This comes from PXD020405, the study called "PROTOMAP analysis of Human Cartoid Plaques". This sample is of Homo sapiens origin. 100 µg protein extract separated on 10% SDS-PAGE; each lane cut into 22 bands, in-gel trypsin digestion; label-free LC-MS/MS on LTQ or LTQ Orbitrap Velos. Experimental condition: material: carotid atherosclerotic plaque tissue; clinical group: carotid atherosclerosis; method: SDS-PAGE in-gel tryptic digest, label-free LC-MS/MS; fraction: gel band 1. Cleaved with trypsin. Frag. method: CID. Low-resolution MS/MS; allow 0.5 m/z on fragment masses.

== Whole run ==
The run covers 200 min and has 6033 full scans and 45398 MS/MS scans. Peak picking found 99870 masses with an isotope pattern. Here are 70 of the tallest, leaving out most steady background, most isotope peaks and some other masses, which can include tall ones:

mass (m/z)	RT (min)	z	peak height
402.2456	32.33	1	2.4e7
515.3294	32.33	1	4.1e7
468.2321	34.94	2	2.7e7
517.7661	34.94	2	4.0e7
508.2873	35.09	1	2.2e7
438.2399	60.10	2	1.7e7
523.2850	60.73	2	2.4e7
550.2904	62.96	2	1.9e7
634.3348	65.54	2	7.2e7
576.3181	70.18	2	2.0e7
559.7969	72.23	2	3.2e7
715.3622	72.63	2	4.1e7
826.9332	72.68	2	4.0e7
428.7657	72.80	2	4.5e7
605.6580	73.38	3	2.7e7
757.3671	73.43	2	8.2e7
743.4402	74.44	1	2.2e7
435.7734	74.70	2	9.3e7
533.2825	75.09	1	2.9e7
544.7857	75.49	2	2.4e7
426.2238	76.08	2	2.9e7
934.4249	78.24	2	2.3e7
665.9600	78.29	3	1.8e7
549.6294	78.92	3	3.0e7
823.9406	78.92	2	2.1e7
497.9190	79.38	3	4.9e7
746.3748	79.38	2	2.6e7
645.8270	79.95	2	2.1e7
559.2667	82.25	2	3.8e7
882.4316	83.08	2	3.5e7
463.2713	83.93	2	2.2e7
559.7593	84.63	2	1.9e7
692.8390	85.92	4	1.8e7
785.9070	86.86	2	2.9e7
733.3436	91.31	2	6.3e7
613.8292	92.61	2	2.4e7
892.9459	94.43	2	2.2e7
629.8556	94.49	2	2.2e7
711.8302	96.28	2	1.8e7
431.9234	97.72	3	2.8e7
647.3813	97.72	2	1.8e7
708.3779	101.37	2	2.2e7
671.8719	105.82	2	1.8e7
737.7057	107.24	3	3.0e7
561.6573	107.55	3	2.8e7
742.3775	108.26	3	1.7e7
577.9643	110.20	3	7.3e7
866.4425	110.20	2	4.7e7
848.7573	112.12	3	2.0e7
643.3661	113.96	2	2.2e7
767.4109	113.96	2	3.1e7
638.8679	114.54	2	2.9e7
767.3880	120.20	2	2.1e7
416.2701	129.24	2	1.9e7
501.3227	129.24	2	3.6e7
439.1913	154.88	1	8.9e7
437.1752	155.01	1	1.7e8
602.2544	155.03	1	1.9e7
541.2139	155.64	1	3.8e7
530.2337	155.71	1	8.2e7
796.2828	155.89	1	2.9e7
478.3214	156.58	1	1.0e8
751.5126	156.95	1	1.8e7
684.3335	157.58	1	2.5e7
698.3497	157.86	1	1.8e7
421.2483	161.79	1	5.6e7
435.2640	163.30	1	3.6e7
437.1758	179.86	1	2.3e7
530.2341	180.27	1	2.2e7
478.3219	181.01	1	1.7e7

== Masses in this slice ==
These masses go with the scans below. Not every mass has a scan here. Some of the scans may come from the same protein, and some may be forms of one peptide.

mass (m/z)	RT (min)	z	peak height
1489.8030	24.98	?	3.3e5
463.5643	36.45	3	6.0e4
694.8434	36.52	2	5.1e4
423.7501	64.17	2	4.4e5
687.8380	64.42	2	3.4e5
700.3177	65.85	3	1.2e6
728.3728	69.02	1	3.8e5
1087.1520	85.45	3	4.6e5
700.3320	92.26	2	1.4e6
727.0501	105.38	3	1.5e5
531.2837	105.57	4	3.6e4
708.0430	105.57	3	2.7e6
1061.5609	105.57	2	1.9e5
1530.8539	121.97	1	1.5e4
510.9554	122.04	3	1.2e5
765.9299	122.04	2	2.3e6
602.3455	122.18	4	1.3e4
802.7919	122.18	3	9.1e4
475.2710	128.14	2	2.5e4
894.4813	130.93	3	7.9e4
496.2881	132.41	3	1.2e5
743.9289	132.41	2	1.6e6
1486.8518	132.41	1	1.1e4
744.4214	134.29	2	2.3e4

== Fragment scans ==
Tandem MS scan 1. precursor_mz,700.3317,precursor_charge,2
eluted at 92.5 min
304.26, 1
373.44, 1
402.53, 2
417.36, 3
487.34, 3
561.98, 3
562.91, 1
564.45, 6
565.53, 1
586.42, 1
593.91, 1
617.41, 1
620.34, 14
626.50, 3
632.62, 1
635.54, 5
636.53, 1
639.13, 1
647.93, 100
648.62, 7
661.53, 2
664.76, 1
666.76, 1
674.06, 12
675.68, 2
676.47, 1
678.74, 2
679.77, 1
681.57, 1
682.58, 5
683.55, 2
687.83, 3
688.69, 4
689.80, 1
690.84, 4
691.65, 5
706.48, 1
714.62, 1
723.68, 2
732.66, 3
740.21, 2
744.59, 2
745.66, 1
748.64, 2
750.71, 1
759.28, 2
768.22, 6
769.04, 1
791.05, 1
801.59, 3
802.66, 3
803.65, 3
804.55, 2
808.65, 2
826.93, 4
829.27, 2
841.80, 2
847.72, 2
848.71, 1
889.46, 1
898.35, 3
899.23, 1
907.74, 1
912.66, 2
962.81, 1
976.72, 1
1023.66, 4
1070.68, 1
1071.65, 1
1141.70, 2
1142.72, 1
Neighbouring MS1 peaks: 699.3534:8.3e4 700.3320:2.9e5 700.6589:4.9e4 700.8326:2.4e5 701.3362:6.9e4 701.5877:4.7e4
Proposed peptide: no reliable match

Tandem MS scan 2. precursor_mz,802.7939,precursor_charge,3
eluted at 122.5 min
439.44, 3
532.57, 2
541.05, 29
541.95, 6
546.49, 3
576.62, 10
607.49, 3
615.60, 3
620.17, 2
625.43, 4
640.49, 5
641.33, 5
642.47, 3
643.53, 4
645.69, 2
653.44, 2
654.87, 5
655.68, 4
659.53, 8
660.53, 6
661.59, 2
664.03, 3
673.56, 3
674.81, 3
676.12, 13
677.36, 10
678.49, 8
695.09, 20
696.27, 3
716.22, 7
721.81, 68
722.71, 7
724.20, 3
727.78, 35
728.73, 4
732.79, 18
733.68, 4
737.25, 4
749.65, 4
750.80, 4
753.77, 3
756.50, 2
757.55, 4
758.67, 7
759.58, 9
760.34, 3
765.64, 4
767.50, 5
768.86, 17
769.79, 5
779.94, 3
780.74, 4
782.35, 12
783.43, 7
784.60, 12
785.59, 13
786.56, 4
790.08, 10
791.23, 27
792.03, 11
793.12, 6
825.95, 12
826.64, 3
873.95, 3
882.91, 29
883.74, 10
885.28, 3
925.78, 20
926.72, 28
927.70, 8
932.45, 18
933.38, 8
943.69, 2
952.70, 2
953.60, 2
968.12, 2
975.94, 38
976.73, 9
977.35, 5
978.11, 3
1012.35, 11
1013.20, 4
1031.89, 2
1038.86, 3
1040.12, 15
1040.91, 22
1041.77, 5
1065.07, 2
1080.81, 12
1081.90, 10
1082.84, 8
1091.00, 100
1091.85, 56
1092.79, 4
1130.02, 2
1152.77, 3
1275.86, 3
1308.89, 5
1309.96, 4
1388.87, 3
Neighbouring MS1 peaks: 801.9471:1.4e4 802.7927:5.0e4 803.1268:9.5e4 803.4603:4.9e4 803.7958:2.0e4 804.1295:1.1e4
Proposed peptide: LLTESVNSVIAQAPPVAQEALKK (0.99)
Source protein: Dystrophin (DMD, P11532)
Matched peaks:
mz,ion
541.05,y10++
576.62,y11++
640.49,y12++
676.12,y13++
727.78,y21+++
732.79,y14++
757.55,b7
782.35,y15++
825.95,y16++
882.91,y17++
932.45,y18++
975.94,y19++
1040.12,y20++
1080.81,y10
1081.90,y10 isotope
1091.00,y21++

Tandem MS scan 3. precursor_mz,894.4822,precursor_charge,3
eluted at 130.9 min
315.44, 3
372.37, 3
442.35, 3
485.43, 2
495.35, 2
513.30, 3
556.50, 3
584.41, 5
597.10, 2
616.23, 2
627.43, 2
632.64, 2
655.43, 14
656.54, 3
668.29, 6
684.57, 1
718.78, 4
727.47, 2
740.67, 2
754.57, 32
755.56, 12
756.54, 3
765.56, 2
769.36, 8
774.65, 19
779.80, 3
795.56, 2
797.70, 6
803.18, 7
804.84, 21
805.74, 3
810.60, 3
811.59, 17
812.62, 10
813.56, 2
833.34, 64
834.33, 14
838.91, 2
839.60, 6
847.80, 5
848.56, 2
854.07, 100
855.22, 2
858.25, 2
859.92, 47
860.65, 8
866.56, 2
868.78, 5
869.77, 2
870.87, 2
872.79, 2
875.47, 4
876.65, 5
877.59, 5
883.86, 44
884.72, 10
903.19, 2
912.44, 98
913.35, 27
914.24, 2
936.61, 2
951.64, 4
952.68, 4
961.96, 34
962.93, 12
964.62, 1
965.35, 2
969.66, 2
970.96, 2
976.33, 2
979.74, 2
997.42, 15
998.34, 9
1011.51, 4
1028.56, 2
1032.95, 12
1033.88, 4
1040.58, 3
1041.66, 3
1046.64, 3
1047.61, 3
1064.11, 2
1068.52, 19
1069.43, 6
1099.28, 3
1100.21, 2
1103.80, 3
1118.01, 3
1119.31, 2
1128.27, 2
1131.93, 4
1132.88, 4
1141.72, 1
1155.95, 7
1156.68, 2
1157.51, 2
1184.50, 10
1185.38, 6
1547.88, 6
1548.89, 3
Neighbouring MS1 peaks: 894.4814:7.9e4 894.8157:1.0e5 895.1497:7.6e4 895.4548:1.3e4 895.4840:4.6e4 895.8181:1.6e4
Proposed peptide: AAEAVAAAVGTGATTAAVM[+57.0215]AAAGIAAIGPAK (0.70)
Source protein: Microtubule-associated protein 1B (MAP1B, P46821), if the peptide is right
Matched peaks:
mz,ion
315.44,y3
372.37,y4
442.35,b5
513.30,b6
556.50,y6
584.41,b7
655.43,b8
656.54,b8 isotope
754.57,b9
755.56,b9 isotope
797.70,y9
811.59,b10
812.62,b10 isotope
868.78,y10
869.77,y10 isotope
912.44,b11
913.35,b11 isotope
951.64,b12-H2O
969.66,b12
1040.58,b13
1041.66,b13 isotope
1099.28,b26++
1155.95,b27++
1184.50,b28++

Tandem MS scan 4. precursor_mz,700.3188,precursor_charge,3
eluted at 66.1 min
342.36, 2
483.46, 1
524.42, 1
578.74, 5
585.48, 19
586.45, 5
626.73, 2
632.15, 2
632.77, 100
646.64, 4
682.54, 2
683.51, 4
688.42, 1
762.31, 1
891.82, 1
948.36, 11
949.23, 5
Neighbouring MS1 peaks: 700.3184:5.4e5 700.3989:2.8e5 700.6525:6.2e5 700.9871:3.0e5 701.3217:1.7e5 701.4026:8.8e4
Proposed peptide: NSC[+57.0215]ISGNNFSWSLQWNGK (0.60)
Source protein: Tripartite motif-containing protein 16 (TRIM16, O95361), if the peptide is right
Matched peaks:
mz,ion
632.77,b16+++ or y5
948.36,b16++

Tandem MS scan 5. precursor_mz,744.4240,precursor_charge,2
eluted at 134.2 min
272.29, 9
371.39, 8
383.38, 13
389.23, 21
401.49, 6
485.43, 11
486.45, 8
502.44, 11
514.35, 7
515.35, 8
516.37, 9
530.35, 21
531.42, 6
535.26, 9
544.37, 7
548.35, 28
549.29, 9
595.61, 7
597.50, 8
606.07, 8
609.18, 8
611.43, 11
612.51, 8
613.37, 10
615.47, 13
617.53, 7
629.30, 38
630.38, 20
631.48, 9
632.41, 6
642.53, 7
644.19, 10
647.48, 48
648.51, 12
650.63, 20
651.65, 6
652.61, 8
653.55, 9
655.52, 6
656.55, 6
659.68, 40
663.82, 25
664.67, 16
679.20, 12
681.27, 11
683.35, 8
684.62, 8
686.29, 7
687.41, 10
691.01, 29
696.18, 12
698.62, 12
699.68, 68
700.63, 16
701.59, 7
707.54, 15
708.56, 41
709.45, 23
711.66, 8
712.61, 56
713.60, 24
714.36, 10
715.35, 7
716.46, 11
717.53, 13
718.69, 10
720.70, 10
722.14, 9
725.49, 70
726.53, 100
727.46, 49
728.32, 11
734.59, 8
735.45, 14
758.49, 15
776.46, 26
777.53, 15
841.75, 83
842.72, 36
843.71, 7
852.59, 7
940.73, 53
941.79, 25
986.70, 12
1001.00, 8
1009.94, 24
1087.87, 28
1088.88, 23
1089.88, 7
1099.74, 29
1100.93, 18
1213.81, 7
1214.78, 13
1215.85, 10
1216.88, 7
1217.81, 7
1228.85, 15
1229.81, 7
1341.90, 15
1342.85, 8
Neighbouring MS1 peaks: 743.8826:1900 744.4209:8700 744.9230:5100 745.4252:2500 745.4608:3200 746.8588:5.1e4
Proposed peptide: GLTEFVEPIIQ[+0.9840]IK (0.99)
Source protein: Multimerin-1 (MMRN1, Q13201)
Matched peaks:
mz,ion
272.29,b3
371.39,y3-H2O
383.38,b4-H2O
389.23,y3
401.49,b4
485.43,y4-NH3
502.44,y4
530.35,b5-H2O
531.42,b5-H2O isotope
544.37,y9++
548.35,b5
549.29,b5 isotope
597.50,y5-H2O
609.18,y10++
615.47,y5
647.48,b6
648.51,b6 isotope
659.68,y11++
712.61,y6
713.60,y6 isotope
735.45,precursor-H2O++
758.49,b7-H2O
776.46,b7
777.53,b7 isotope
841.75,y7
842.72,y7 isotope
940.73,y8
941.79,y8 isotope
986.70,b9
1087.87,y9
1088.88,y9 isotope
1099.74,b10
1100.93,b10 isotope
1228.85,b11
1229.81,b11 isotope
1341.90,b12
1342.85,b12 isotope

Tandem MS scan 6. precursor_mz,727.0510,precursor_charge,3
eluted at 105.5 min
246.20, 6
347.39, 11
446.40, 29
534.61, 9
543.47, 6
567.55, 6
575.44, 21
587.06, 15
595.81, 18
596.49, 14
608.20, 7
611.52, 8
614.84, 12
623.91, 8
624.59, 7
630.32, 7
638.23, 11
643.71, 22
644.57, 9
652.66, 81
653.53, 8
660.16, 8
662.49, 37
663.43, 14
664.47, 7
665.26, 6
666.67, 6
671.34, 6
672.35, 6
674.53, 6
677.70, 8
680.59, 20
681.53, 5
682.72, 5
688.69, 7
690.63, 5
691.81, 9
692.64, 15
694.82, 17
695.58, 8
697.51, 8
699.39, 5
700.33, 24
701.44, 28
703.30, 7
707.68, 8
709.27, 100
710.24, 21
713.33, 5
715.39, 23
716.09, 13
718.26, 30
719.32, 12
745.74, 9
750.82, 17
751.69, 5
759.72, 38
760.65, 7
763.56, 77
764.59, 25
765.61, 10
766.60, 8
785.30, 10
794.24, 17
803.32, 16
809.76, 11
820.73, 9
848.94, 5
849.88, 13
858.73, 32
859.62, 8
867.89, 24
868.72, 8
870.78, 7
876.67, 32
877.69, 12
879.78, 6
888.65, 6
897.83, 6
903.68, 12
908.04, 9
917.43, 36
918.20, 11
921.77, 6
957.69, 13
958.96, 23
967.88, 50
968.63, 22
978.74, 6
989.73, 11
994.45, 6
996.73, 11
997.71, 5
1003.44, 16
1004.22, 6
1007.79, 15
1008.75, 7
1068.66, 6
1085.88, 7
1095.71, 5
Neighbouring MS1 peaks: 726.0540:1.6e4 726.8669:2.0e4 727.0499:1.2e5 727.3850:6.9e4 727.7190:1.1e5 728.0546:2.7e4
Proposed peptide: ASAHAITGPPTE[+57.0215]LITSEVTAR (0.35); ASAH[+57.0215]AITGPPTELITSEVTAR (0.30)
Source protein: Collagen alpha-1(XIV) chain (COL14A1, Q05707), if the peptide is right
Matched peaks (first sequence):
mz,ion
246.20,y2
347.39,y3
446.40,y4
575.44,y5
587.06,b12-H2O++
652.66,b13++
662.49,y6
663.43,y6 isotope
709.27,b14++
759.72,b15++
763.56,y7
803.32,b16++
858.73,b17-H2O++
867.89,b17++
876.67,y8
877.69,y8 isotope
903.68,b10
917.43,b18++
967.88,b19++
989.73,y9
1003.44,b20++

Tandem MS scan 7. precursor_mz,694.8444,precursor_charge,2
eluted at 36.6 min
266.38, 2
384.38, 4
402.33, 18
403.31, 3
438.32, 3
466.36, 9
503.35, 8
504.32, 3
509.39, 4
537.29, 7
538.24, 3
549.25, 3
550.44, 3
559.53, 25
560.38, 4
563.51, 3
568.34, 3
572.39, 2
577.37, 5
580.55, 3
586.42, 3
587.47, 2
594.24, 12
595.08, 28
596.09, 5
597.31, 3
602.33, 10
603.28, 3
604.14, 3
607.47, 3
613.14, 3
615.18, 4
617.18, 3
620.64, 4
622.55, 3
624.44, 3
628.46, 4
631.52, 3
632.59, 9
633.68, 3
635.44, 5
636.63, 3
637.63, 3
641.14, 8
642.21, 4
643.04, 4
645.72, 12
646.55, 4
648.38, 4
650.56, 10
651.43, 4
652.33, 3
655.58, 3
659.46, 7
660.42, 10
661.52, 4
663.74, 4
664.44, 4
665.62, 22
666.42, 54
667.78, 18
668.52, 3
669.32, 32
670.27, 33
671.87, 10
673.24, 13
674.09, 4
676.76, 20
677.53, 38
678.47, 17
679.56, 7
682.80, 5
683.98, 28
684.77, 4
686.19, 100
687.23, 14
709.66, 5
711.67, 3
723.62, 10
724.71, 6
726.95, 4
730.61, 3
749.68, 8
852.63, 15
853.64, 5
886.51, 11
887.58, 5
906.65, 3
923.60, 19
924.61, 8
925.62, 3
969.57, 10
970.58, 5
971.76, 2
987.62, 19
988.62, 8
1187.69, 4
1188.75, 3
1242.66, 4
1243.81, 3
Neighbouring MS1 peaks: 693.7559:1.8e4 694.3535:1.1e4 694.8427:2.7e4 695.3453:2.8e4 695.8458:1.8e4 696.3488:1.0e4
Proposed peptide: VTAH[+57.0215]AEGYTPSAK (0.90)
Source protein: Adipocyte enhancer-binding protein 1 (AEBP1, Q8IUX7)
Matched peaks:
mz,ion
384.38,y4-H2O
402.33,y4
403.31,y4 isotope
438.32,a4
466.36,b4
503.35,y5
504.32,y5 isotope
509.39,a5
559.53,y10++
595.08,y11++
645.72,y12++
666.42,y6 or b6
686.19,precursor-H2O++
723.62,y7 or b7
852.63,y8
853.64,y8 isotope
886.51,b8
887.58,b8 isotope
906.65,y9-NH3
923.60,y9
924.61,y9 isotope
969.57,b9-H2O
970.58,b9-H2O isotope
987.62,b9
988.62,b9 isotope
1242.66,b12
1243.81,b12 isotope

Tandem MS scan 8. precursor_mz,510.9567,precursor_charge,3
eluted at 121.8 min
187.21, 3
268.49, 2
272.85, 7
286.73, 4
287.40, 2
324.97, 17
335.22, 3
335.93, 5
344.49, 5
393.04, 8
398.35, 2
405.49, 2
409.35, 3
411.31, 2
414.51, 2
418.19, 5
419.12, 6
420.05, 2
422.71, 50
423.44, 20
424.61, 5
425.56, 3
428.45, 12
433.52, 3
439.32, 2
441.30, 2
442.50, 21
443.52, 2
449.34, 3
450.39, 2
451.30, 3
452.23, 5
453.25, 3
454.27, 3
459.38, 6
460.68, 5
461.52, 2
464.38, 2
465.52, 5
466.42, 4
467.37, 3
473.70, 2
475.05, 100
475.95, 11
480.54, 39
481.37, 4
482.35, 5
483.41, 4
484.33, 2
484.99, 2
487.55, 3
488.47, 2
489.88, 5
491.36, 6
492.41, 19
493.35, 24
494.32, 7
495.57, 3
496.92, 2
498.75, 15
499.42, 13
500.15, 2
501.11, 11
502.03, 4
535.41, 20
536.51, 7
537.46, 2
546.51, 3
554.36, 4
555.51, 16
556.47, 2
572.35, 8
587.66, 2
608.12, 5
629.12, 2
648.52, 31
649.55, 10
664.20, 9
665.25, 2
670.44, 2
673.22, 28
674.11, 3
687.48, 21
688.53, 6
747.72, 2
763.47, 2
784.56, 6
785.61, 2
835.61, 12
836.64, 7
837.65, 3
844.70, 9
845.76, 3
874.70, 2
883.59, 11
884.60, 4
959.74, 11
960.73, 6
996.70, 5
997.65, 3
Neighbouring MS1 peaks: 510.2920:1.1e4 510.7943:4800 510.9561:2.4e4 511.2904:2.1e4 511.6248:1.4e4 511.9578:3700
Proposed peptide: SVGNTIDPVILFQK (0.99)
Source protein: Microtubule-associated protein 1B (MAP1B, P46821)
Matched peaks:
mz,ion
187.21,b2
324.97,y5++
422.71,y7++
441.30,b5-H2O
442.50,b9++
459.38,b5
480.54,y8++
498.75,b10++
535.41,y4
536.51,y4 isotope
555.51,b11++ or b6-NH3
572.35,b6
648.52,y5
649.55,y5 isotope
664.20,y12-H2O++
673.22,y12++
687.48,b7
688.53,b7 isotope
784.56,b8
785.61,b8 isotope
844.70,y7
845.76,y7 isotope
883.59,b9
884.60,b9 isotope
959.74,y8
960.73,y8 isotope
996.70,b10
997.65,b10 isotope

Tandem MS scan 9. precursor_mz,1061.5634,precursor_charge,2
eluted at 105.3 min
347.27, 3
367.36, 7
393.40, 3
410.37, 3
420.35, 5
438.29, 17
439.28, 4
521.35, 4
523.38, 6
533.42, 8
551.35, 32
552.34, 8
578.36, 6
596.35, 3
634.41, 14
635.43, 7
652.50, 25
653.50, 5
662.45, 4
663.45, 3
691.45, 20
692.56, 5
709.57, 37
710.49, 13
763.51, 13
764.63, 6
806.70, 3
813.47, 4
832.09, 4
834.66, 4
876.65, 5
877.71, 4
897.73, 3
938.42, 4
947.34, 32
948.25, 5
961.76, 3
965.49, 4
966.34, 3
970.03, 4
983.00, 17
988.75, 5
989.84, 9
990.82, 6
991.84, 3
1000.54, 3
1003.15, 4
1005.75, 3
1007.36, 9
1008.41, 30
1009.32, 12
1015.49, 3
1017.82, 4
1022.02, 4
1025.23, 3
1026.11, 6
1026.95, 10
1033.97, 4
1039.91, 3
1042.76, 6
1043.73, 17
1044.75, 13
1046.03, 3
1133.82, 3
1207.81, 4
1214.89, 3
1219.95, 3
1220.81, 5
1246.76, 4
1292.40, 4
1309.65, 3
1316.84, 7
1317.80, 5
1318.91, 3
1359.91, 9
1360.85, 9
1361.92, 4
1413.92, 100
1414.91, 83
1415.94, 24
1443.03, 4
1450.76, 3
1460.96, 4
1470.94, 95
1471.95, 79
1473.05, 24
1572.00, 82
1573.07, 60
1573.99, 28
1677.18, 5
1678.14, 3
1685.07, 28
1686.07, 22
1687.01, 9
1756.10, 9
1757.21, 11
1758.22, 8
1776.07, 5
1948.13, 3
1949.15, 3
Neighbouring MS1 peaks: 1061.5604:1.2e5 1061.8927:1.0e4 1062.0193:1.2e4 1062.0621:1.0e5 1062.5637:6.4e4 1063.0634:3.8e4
Proposed peptide: ASAHAITGPPTELITSEVTAR (0.99)
Source protein: Collagen alpha-1(XIV) chain (COL14A1, Q05707)
Matched peaks:
mz,ion
347.27,y3
367.36,b4
410.37,a5
420.35,b5-H2O
438.29,b5
439.28,b5 isotope
523.38,a6
533.42,b6-H2O
551.35,b6
552.34,b6 isotope
634.41,b7-H2O
652.50,b7
653.50,b7 isotope
662.45,y6
691.45,b8-H2O
692.56,b8-H2O isotope
709.57,b8
710.49,b8 isotope
763.51,y7
764.63,y7 isotope
806.70,b9
876.65,y8
947.34,y18++
983.00,y19++
989.84,y9
990.82,y9 isotope
1133.82,b12
1246.76,b13
1316.84,y12
1317.80,y12 isotope
1359.91,b14
1360.85,b14 isotope
1413.92,y13
1414.91,y13 isotope
1443.03,b15-H2O
1460.96,b15
1470.94,y14
1471.95,y14 isotope
1572.00,y15
1573.07,y15 isotope
1685.07,y16
1686.07,y16 isotope
1756.10,y17
1757.21,y17 isotope
1776.07,b18
1948.13,b20
1949.15,b20 isotope

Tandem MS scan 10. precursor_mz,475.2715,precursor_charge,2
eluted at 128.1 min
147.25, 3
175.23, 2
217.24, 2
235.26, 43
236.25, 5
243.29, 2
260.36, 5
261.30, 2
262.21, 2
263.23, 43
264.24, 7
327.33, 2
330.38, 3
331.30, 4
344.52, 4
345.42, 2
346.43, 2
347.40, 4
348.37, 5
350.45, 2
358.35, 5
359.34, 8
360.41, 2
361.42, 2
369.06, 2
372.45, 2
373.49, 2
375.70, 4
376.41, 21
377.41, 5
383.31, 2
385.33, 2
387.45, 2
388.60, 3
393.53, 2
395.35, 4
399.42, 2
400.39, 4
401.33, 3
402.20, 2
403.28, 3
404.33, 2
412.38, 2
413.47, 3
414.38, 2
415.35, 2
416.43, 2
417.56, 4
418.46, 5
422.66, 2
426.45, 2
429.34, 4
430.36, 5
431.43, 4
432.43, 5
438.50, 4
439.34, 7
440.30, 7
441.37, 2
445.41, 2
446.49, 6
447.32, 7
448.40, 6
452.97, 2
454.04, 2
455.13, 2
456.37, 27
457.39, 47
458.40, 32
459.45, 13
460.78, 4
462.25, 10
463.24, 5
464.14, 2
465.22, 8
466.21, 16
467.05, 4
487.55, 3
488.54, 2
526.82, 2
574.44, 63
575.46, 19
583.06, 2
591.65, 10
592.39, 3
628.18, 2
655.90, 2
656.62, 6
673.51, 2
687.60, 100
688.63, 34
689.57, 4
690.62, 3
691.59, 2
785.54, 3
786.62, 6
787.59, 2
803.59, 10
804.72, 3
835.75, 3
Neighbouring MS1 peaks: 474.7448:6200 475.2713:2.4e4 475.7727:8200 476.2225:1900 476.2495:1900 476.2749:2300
Proposed peptide: DFISNLLK (0.90)
Matched peaks:
mz,ion
147.25,y1
235.26,a2
243.29,y2-NH3
260.36,y2
263.23,b2
348.37,a3
358.35,b3-H2O
376.41,b3
377.41,b3 isotope
466.21,precursor-H2O++
487.55,y4
574.44,y5
575.46,y5 isotope
687.60,y6
688.63,y6 isotope
785.54,b7-H2O
786.62,b7-NH3
787.59,b7-NH3 isotope
803.59,b7
804.72,b7 isotope

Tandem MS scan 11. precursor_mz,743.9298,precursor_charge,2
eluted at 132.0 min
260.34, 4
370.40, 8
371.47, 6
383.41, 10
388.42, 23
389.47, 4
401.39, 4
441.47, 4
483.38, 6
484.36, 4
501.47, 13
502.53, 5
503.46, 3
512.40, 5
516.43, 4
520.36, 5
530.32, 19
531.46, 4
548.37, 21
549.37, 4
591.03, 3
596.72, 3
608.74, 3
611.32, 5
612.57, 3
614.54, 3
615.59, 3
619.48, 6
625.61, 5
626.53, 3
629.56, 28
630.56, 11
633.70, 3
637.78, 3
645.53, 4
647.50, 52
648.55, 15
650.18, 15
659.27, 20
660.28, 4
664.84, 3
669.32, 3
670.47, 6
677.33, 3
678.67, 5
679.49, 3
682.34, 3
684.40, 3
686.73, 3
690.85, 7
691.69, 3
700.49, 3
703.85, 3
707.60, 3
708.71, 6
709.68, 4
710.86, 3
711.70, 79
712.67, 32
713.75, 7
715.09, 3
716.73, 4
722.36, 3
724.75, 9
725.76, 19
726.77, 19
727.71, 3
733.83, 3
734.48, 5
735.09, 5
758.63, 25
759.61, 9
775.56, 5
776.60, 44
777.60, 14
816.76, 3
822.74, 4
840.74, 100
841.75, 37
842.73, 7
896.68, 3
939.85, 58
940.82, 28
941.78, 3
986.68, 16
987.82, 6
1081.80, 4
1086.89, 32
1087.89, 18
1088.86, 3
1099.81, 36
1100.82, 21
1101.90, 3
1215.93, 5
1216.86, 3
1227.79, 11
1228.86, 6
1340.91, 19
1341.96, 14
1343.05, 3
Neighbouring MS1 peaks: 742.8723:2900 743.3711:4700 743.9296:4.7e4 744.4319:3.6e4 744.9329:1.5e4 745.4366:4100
Compared with scan 5, the neutral mass is about 0.99 Da lighter. Recurring here: scan 5's b4, b5, b6, b7, b9, b10 and y11++.
Proposed peptide: GLTEFVEPIIQIK (0.99)
Source protein: Multimerin-1 (MMRN1, Q13201)
Matched peaks:
mz,ion
260.34,y2
370.40,y3-H2O
383.41,b4-H2O
388.42,y3
389.47,y3 isotope
401.39,b4
501.47,y4
502.53,y4 isotope
520.36,a5
530.32,b5-H2O
548.37,b5
549.37,b5 isotope
614.54,y5
619.48,a6
629.56,b6-H2O
630.56,b6-H2O isotope
647.50,b6
648.55,b6 isotope
650.18,y11-H2O++
659.27,y11++
711.70,y6
712.67,y6 isotope
758.63,b7-H2O
759.61,b7-H2O isotope
776.60,b7
777.60,b7 isotope
822.74,y7-H2O
840.74,y7
841.75,y7 isotope
939.85,y8
940.82,y8 isotope
986.68,b9
987.82,b9 isotope
1081.80,b10-H2O
1086.89,y9
1087.89,y9 isotope
1099.81,b10
1100.82,b10 isotope
1215.93,y10
1216.86,y10 isotope
1227.79,b11
1228.86,b11 isotope
1340.91,b12
1341.96,b12 isotope

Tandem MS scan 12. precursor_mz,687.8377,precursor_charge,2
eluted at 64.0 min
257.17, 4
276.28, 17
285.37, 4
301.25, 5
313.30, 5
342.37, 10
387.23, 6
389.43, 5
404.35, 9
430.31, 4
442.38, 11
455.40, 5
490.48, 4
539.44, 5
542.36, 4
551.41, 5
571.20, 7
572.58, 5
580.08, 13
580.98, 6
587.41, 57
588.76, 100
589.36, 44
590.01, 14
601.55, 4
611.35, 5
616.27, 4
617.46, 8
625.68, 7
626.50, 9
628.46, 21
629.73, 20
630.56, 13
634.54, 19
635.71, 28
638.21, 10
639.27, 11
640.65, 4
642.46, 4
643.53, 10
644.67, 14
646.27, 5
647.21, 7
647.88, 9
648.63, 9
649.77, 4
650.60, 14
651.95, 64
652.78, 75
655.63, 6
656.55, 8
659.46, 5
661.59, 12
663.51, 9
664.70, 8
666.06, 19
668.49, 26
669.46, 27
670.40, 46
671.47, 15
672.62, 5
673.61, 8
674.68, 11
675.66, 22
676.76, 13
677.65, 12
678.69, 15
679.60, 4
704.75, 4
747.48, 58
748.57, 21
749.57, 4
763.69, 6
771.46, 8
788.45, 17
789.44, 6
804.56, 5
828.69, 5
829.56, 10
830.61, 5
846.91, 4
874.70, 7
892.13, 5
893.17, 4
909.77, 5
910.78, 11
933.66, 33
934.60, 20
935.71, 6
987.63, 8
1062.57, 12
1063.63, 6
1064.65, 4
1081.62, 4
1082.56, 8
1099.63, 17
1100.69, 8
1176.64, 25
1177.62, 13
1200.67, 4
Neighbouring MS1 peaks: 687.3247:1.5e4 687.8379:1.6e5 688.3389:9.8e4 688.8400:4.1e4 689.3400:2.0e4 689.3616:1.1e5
Proposed peptide: VVNEE[+57.0215]C[+57.0215]PTITR (0.90)
Source protein: Adipocyte enhancer-binding protein 1 (AEBP1, Q8IUX7)
Matched peaks:
mz,ion
276.28,y2
313.30,b3
389.43,y3
442.38,b4
490.48,y4
587.41,y5
588.76,y9++
611.35,b5-NH3
628.46,b5
747.48,y6
748.57,y6 isotope
771.46,b6-NH3
788.45,b6
789.44,b6 isotope
933.66,y7
934.60,y7 isotope
1062.57,y8
1063.63,y8 isotope
1081.62,b9-H2O
1082.56,b9-NH3
1099.63,b9
1100.69,b9 isotope
1176.64,y9
1177.62,y9 isotope
1200.67,b10

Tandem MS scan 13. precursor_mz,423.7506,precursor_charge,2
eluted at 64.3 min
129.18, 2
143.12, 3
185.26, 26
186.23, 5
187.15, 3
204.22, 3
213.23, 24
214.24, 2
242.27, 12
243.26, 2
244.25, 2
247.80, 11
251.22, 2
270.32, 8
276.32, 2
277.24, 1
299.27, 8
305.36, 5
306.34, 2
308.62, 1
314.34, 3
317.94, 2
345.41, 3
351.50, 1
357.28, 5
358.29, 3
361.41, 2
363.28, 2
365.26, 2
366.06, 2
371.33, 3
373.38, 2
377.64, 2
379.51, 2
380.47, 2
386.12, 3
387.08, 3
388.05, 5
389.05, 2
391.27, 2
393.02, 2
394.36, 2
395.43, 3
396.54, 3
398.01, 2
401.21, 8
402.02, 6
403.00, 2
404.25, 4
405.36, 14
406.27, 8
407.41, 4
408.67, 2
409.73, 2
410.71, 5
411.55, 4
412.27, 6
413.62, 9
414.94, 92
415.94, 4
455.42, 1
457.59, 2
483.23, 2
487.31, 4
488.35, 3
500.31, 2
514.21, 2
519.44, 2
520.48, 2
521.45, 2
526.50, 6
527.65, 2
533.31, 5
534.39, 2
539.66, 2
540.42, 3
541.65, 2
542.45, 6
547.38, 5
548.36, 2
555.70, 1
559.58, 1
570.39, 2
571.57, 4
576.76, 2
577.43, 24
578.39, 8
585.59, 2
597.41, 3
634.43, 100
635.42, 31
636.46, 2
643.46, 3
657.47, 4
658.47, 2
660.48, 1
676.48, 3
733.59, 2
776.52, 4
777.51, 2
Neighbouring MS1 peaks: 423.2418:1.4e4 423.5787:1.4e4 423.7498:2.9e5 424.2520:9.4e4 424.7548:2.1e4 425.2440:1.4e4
Proposed peptide: VITKEEK (0.80)
Source protein: Protein TOPAZ1 (TOPAZ1, Q8N9V7), if the peptide is right
Matched peaks:
mz,ion
185.26,a2
213.23,b2
314.34,b3
405.36,y3
414.94,precursor-H2O++
533.31,y4
534.39,y4 isotope
634.43,y5
635.42,y5 isotope

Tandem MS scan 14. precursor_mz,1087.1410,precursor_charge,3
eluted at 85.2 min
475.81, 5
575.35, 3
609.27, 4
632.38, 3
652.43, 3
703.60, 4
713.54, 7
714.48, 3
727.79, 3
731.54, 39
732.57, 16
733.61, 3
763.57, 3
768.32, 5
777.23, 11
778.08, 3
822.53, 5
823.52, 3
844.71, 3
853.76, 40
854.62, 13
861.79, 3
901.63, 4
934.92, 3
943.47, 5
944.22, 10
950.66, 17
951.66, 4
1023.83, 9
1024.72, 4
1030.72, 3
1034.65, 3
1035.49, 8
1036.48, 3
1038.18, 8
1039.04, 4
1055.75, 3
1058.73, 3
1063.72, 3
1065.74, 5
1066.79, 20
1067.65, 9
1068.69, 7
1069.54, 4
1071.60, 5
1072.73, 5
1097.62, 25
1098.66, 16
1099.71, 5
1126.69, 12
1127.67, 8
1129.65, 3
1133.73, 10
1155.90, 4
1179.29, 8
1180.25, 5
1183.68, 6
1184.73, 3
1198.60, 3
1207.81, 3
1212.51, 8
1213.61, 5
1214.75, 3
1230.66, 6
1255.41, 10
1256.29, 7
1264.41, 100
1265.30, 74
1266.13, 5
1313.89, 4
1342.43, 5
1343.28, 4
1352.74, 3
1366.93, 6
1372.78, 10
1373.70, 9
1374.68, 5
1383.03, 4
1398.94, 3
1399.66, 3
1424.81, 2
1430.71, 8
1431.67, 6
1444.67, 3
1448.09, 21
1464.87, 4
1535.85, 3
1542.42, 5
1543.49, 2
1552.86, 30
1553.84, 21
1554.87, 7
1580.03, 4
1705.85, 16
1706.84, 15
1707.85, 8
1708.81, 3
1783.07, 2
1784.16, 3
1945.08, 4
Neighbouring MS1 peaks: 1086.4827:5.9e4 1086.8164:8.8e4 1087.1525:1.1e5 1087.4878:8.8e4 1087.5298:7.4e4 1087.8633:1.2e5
Proposed peptide: GPP[+15.9949]GHLGVP[+15.9949]GPQGPSGQP[+15.9949]GYC[+57.0215]DP[+15.9949]SSC[+57.0215]SAYGVR (0.65)
Source protein: Collagen alpha-1(XIV) chain (COL14A1, Q05707), if the peptide is right
Matched peaks:
mz,ion
575.35,b6
632.38,b7
652.43,y6
731.54,b8
732.57,b8 isotope
777.23,b17++
844.71,b9
901.63,b10
1023.83,b21++
1126.69,b12
1127.67,b12 isotope
1183.68,b13
1184.73,b13 isotope
1399.66,y27++
1424.81,b16
1552.86,b17
1553.84,b17 isotope
1705.85,b19-NH3
1706.84,b19-NH3 isotope

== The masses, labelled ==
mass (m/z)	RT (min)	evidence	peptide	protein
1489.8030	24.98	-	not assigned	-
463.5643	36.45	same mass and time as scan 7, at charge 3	VTAH[+57.0215]AEGYTPSAK	AEBP1
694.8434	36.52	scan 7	VTAH[+57.0215]AEGYTPSAK	AEBP1
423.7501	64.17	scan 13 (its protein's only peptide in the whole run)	VITKEEK (uncertain)	TOPAZ1, if the peptide is right (rests on one peptide)
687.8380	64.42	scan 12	VVNEE[+57.0215]C[+57.0215]PTITR	AEBP1
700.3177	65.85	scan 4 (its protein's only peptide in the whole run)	NSC[+57.0215]ISGNNFSWSLQWNGK (uncertain)	TRIM16, if the peptide is right (rests on one peptide)
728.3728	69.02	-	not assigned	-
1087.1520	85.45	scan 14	GPP[+15.9949]GHLGVP[+15.9949]GPQGPSGQP[+15.9949]GYC[+57.0215]DP[+15.9949]SSC[+57.0215]SAYGVR (uncertain)	COL14A1, if the peptide is right
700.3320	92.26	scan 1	not assigned	-
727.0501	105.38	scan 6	ASAHAITGPPTE[+57.0215]LITSEVTAR (only a guess)	COL14A1, if the peptide is right
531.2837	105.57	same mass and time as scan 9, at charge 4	ASAHAITGPPTELITSEVTAR	COL14A1
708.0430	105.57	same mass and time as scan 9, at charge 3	ASAHAITGPPTELITSEVTAR	COL14A1
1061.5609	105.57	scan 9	ASAHAITGPPTELITSEVTAR	COL14A1
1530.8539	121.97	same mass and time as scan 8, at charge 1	SVGNTIDPVILFQK	MAP1B
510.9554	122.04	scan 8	SVGNTIDPVILFQK	MAP1B
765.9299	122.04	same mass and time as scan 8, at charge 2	SVGNTIDPVILFQK	MAP1B
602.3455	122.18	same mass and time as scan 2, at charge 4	LLTESVNSVIAQAPPVAQEALKK	DMD
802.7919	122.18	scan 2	LLTESVNSVIAQAPPVAQEALKK	DMD
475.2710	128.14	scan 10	DFISNLLK	-
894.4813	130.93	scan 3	AAEAVAAAVGTGATTAAVM[+57.0215]AAAGIAAIGPAK (uncertain)	MAP1B, if the peptide is right
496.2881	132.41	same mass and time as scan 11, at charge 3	GLTEFVEPIIQIK	MMRN1
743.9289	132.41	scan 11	GLTEFVEPIIQIK	MMRN1
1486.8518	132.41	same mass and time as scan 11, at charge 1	GLTEFVEPIIQIK	MMRN1
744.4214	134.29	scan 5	GLTEFVEPIIQ[+0.9840]IK	MMRN1

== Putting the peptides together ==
- Scans 7 and 12: 2 peptides of Adipocyte enhancer-binding protein 1 (AEBP1, Q8IUX7). These scans cover residues 576-586 and 953-965 of its 1158 residues.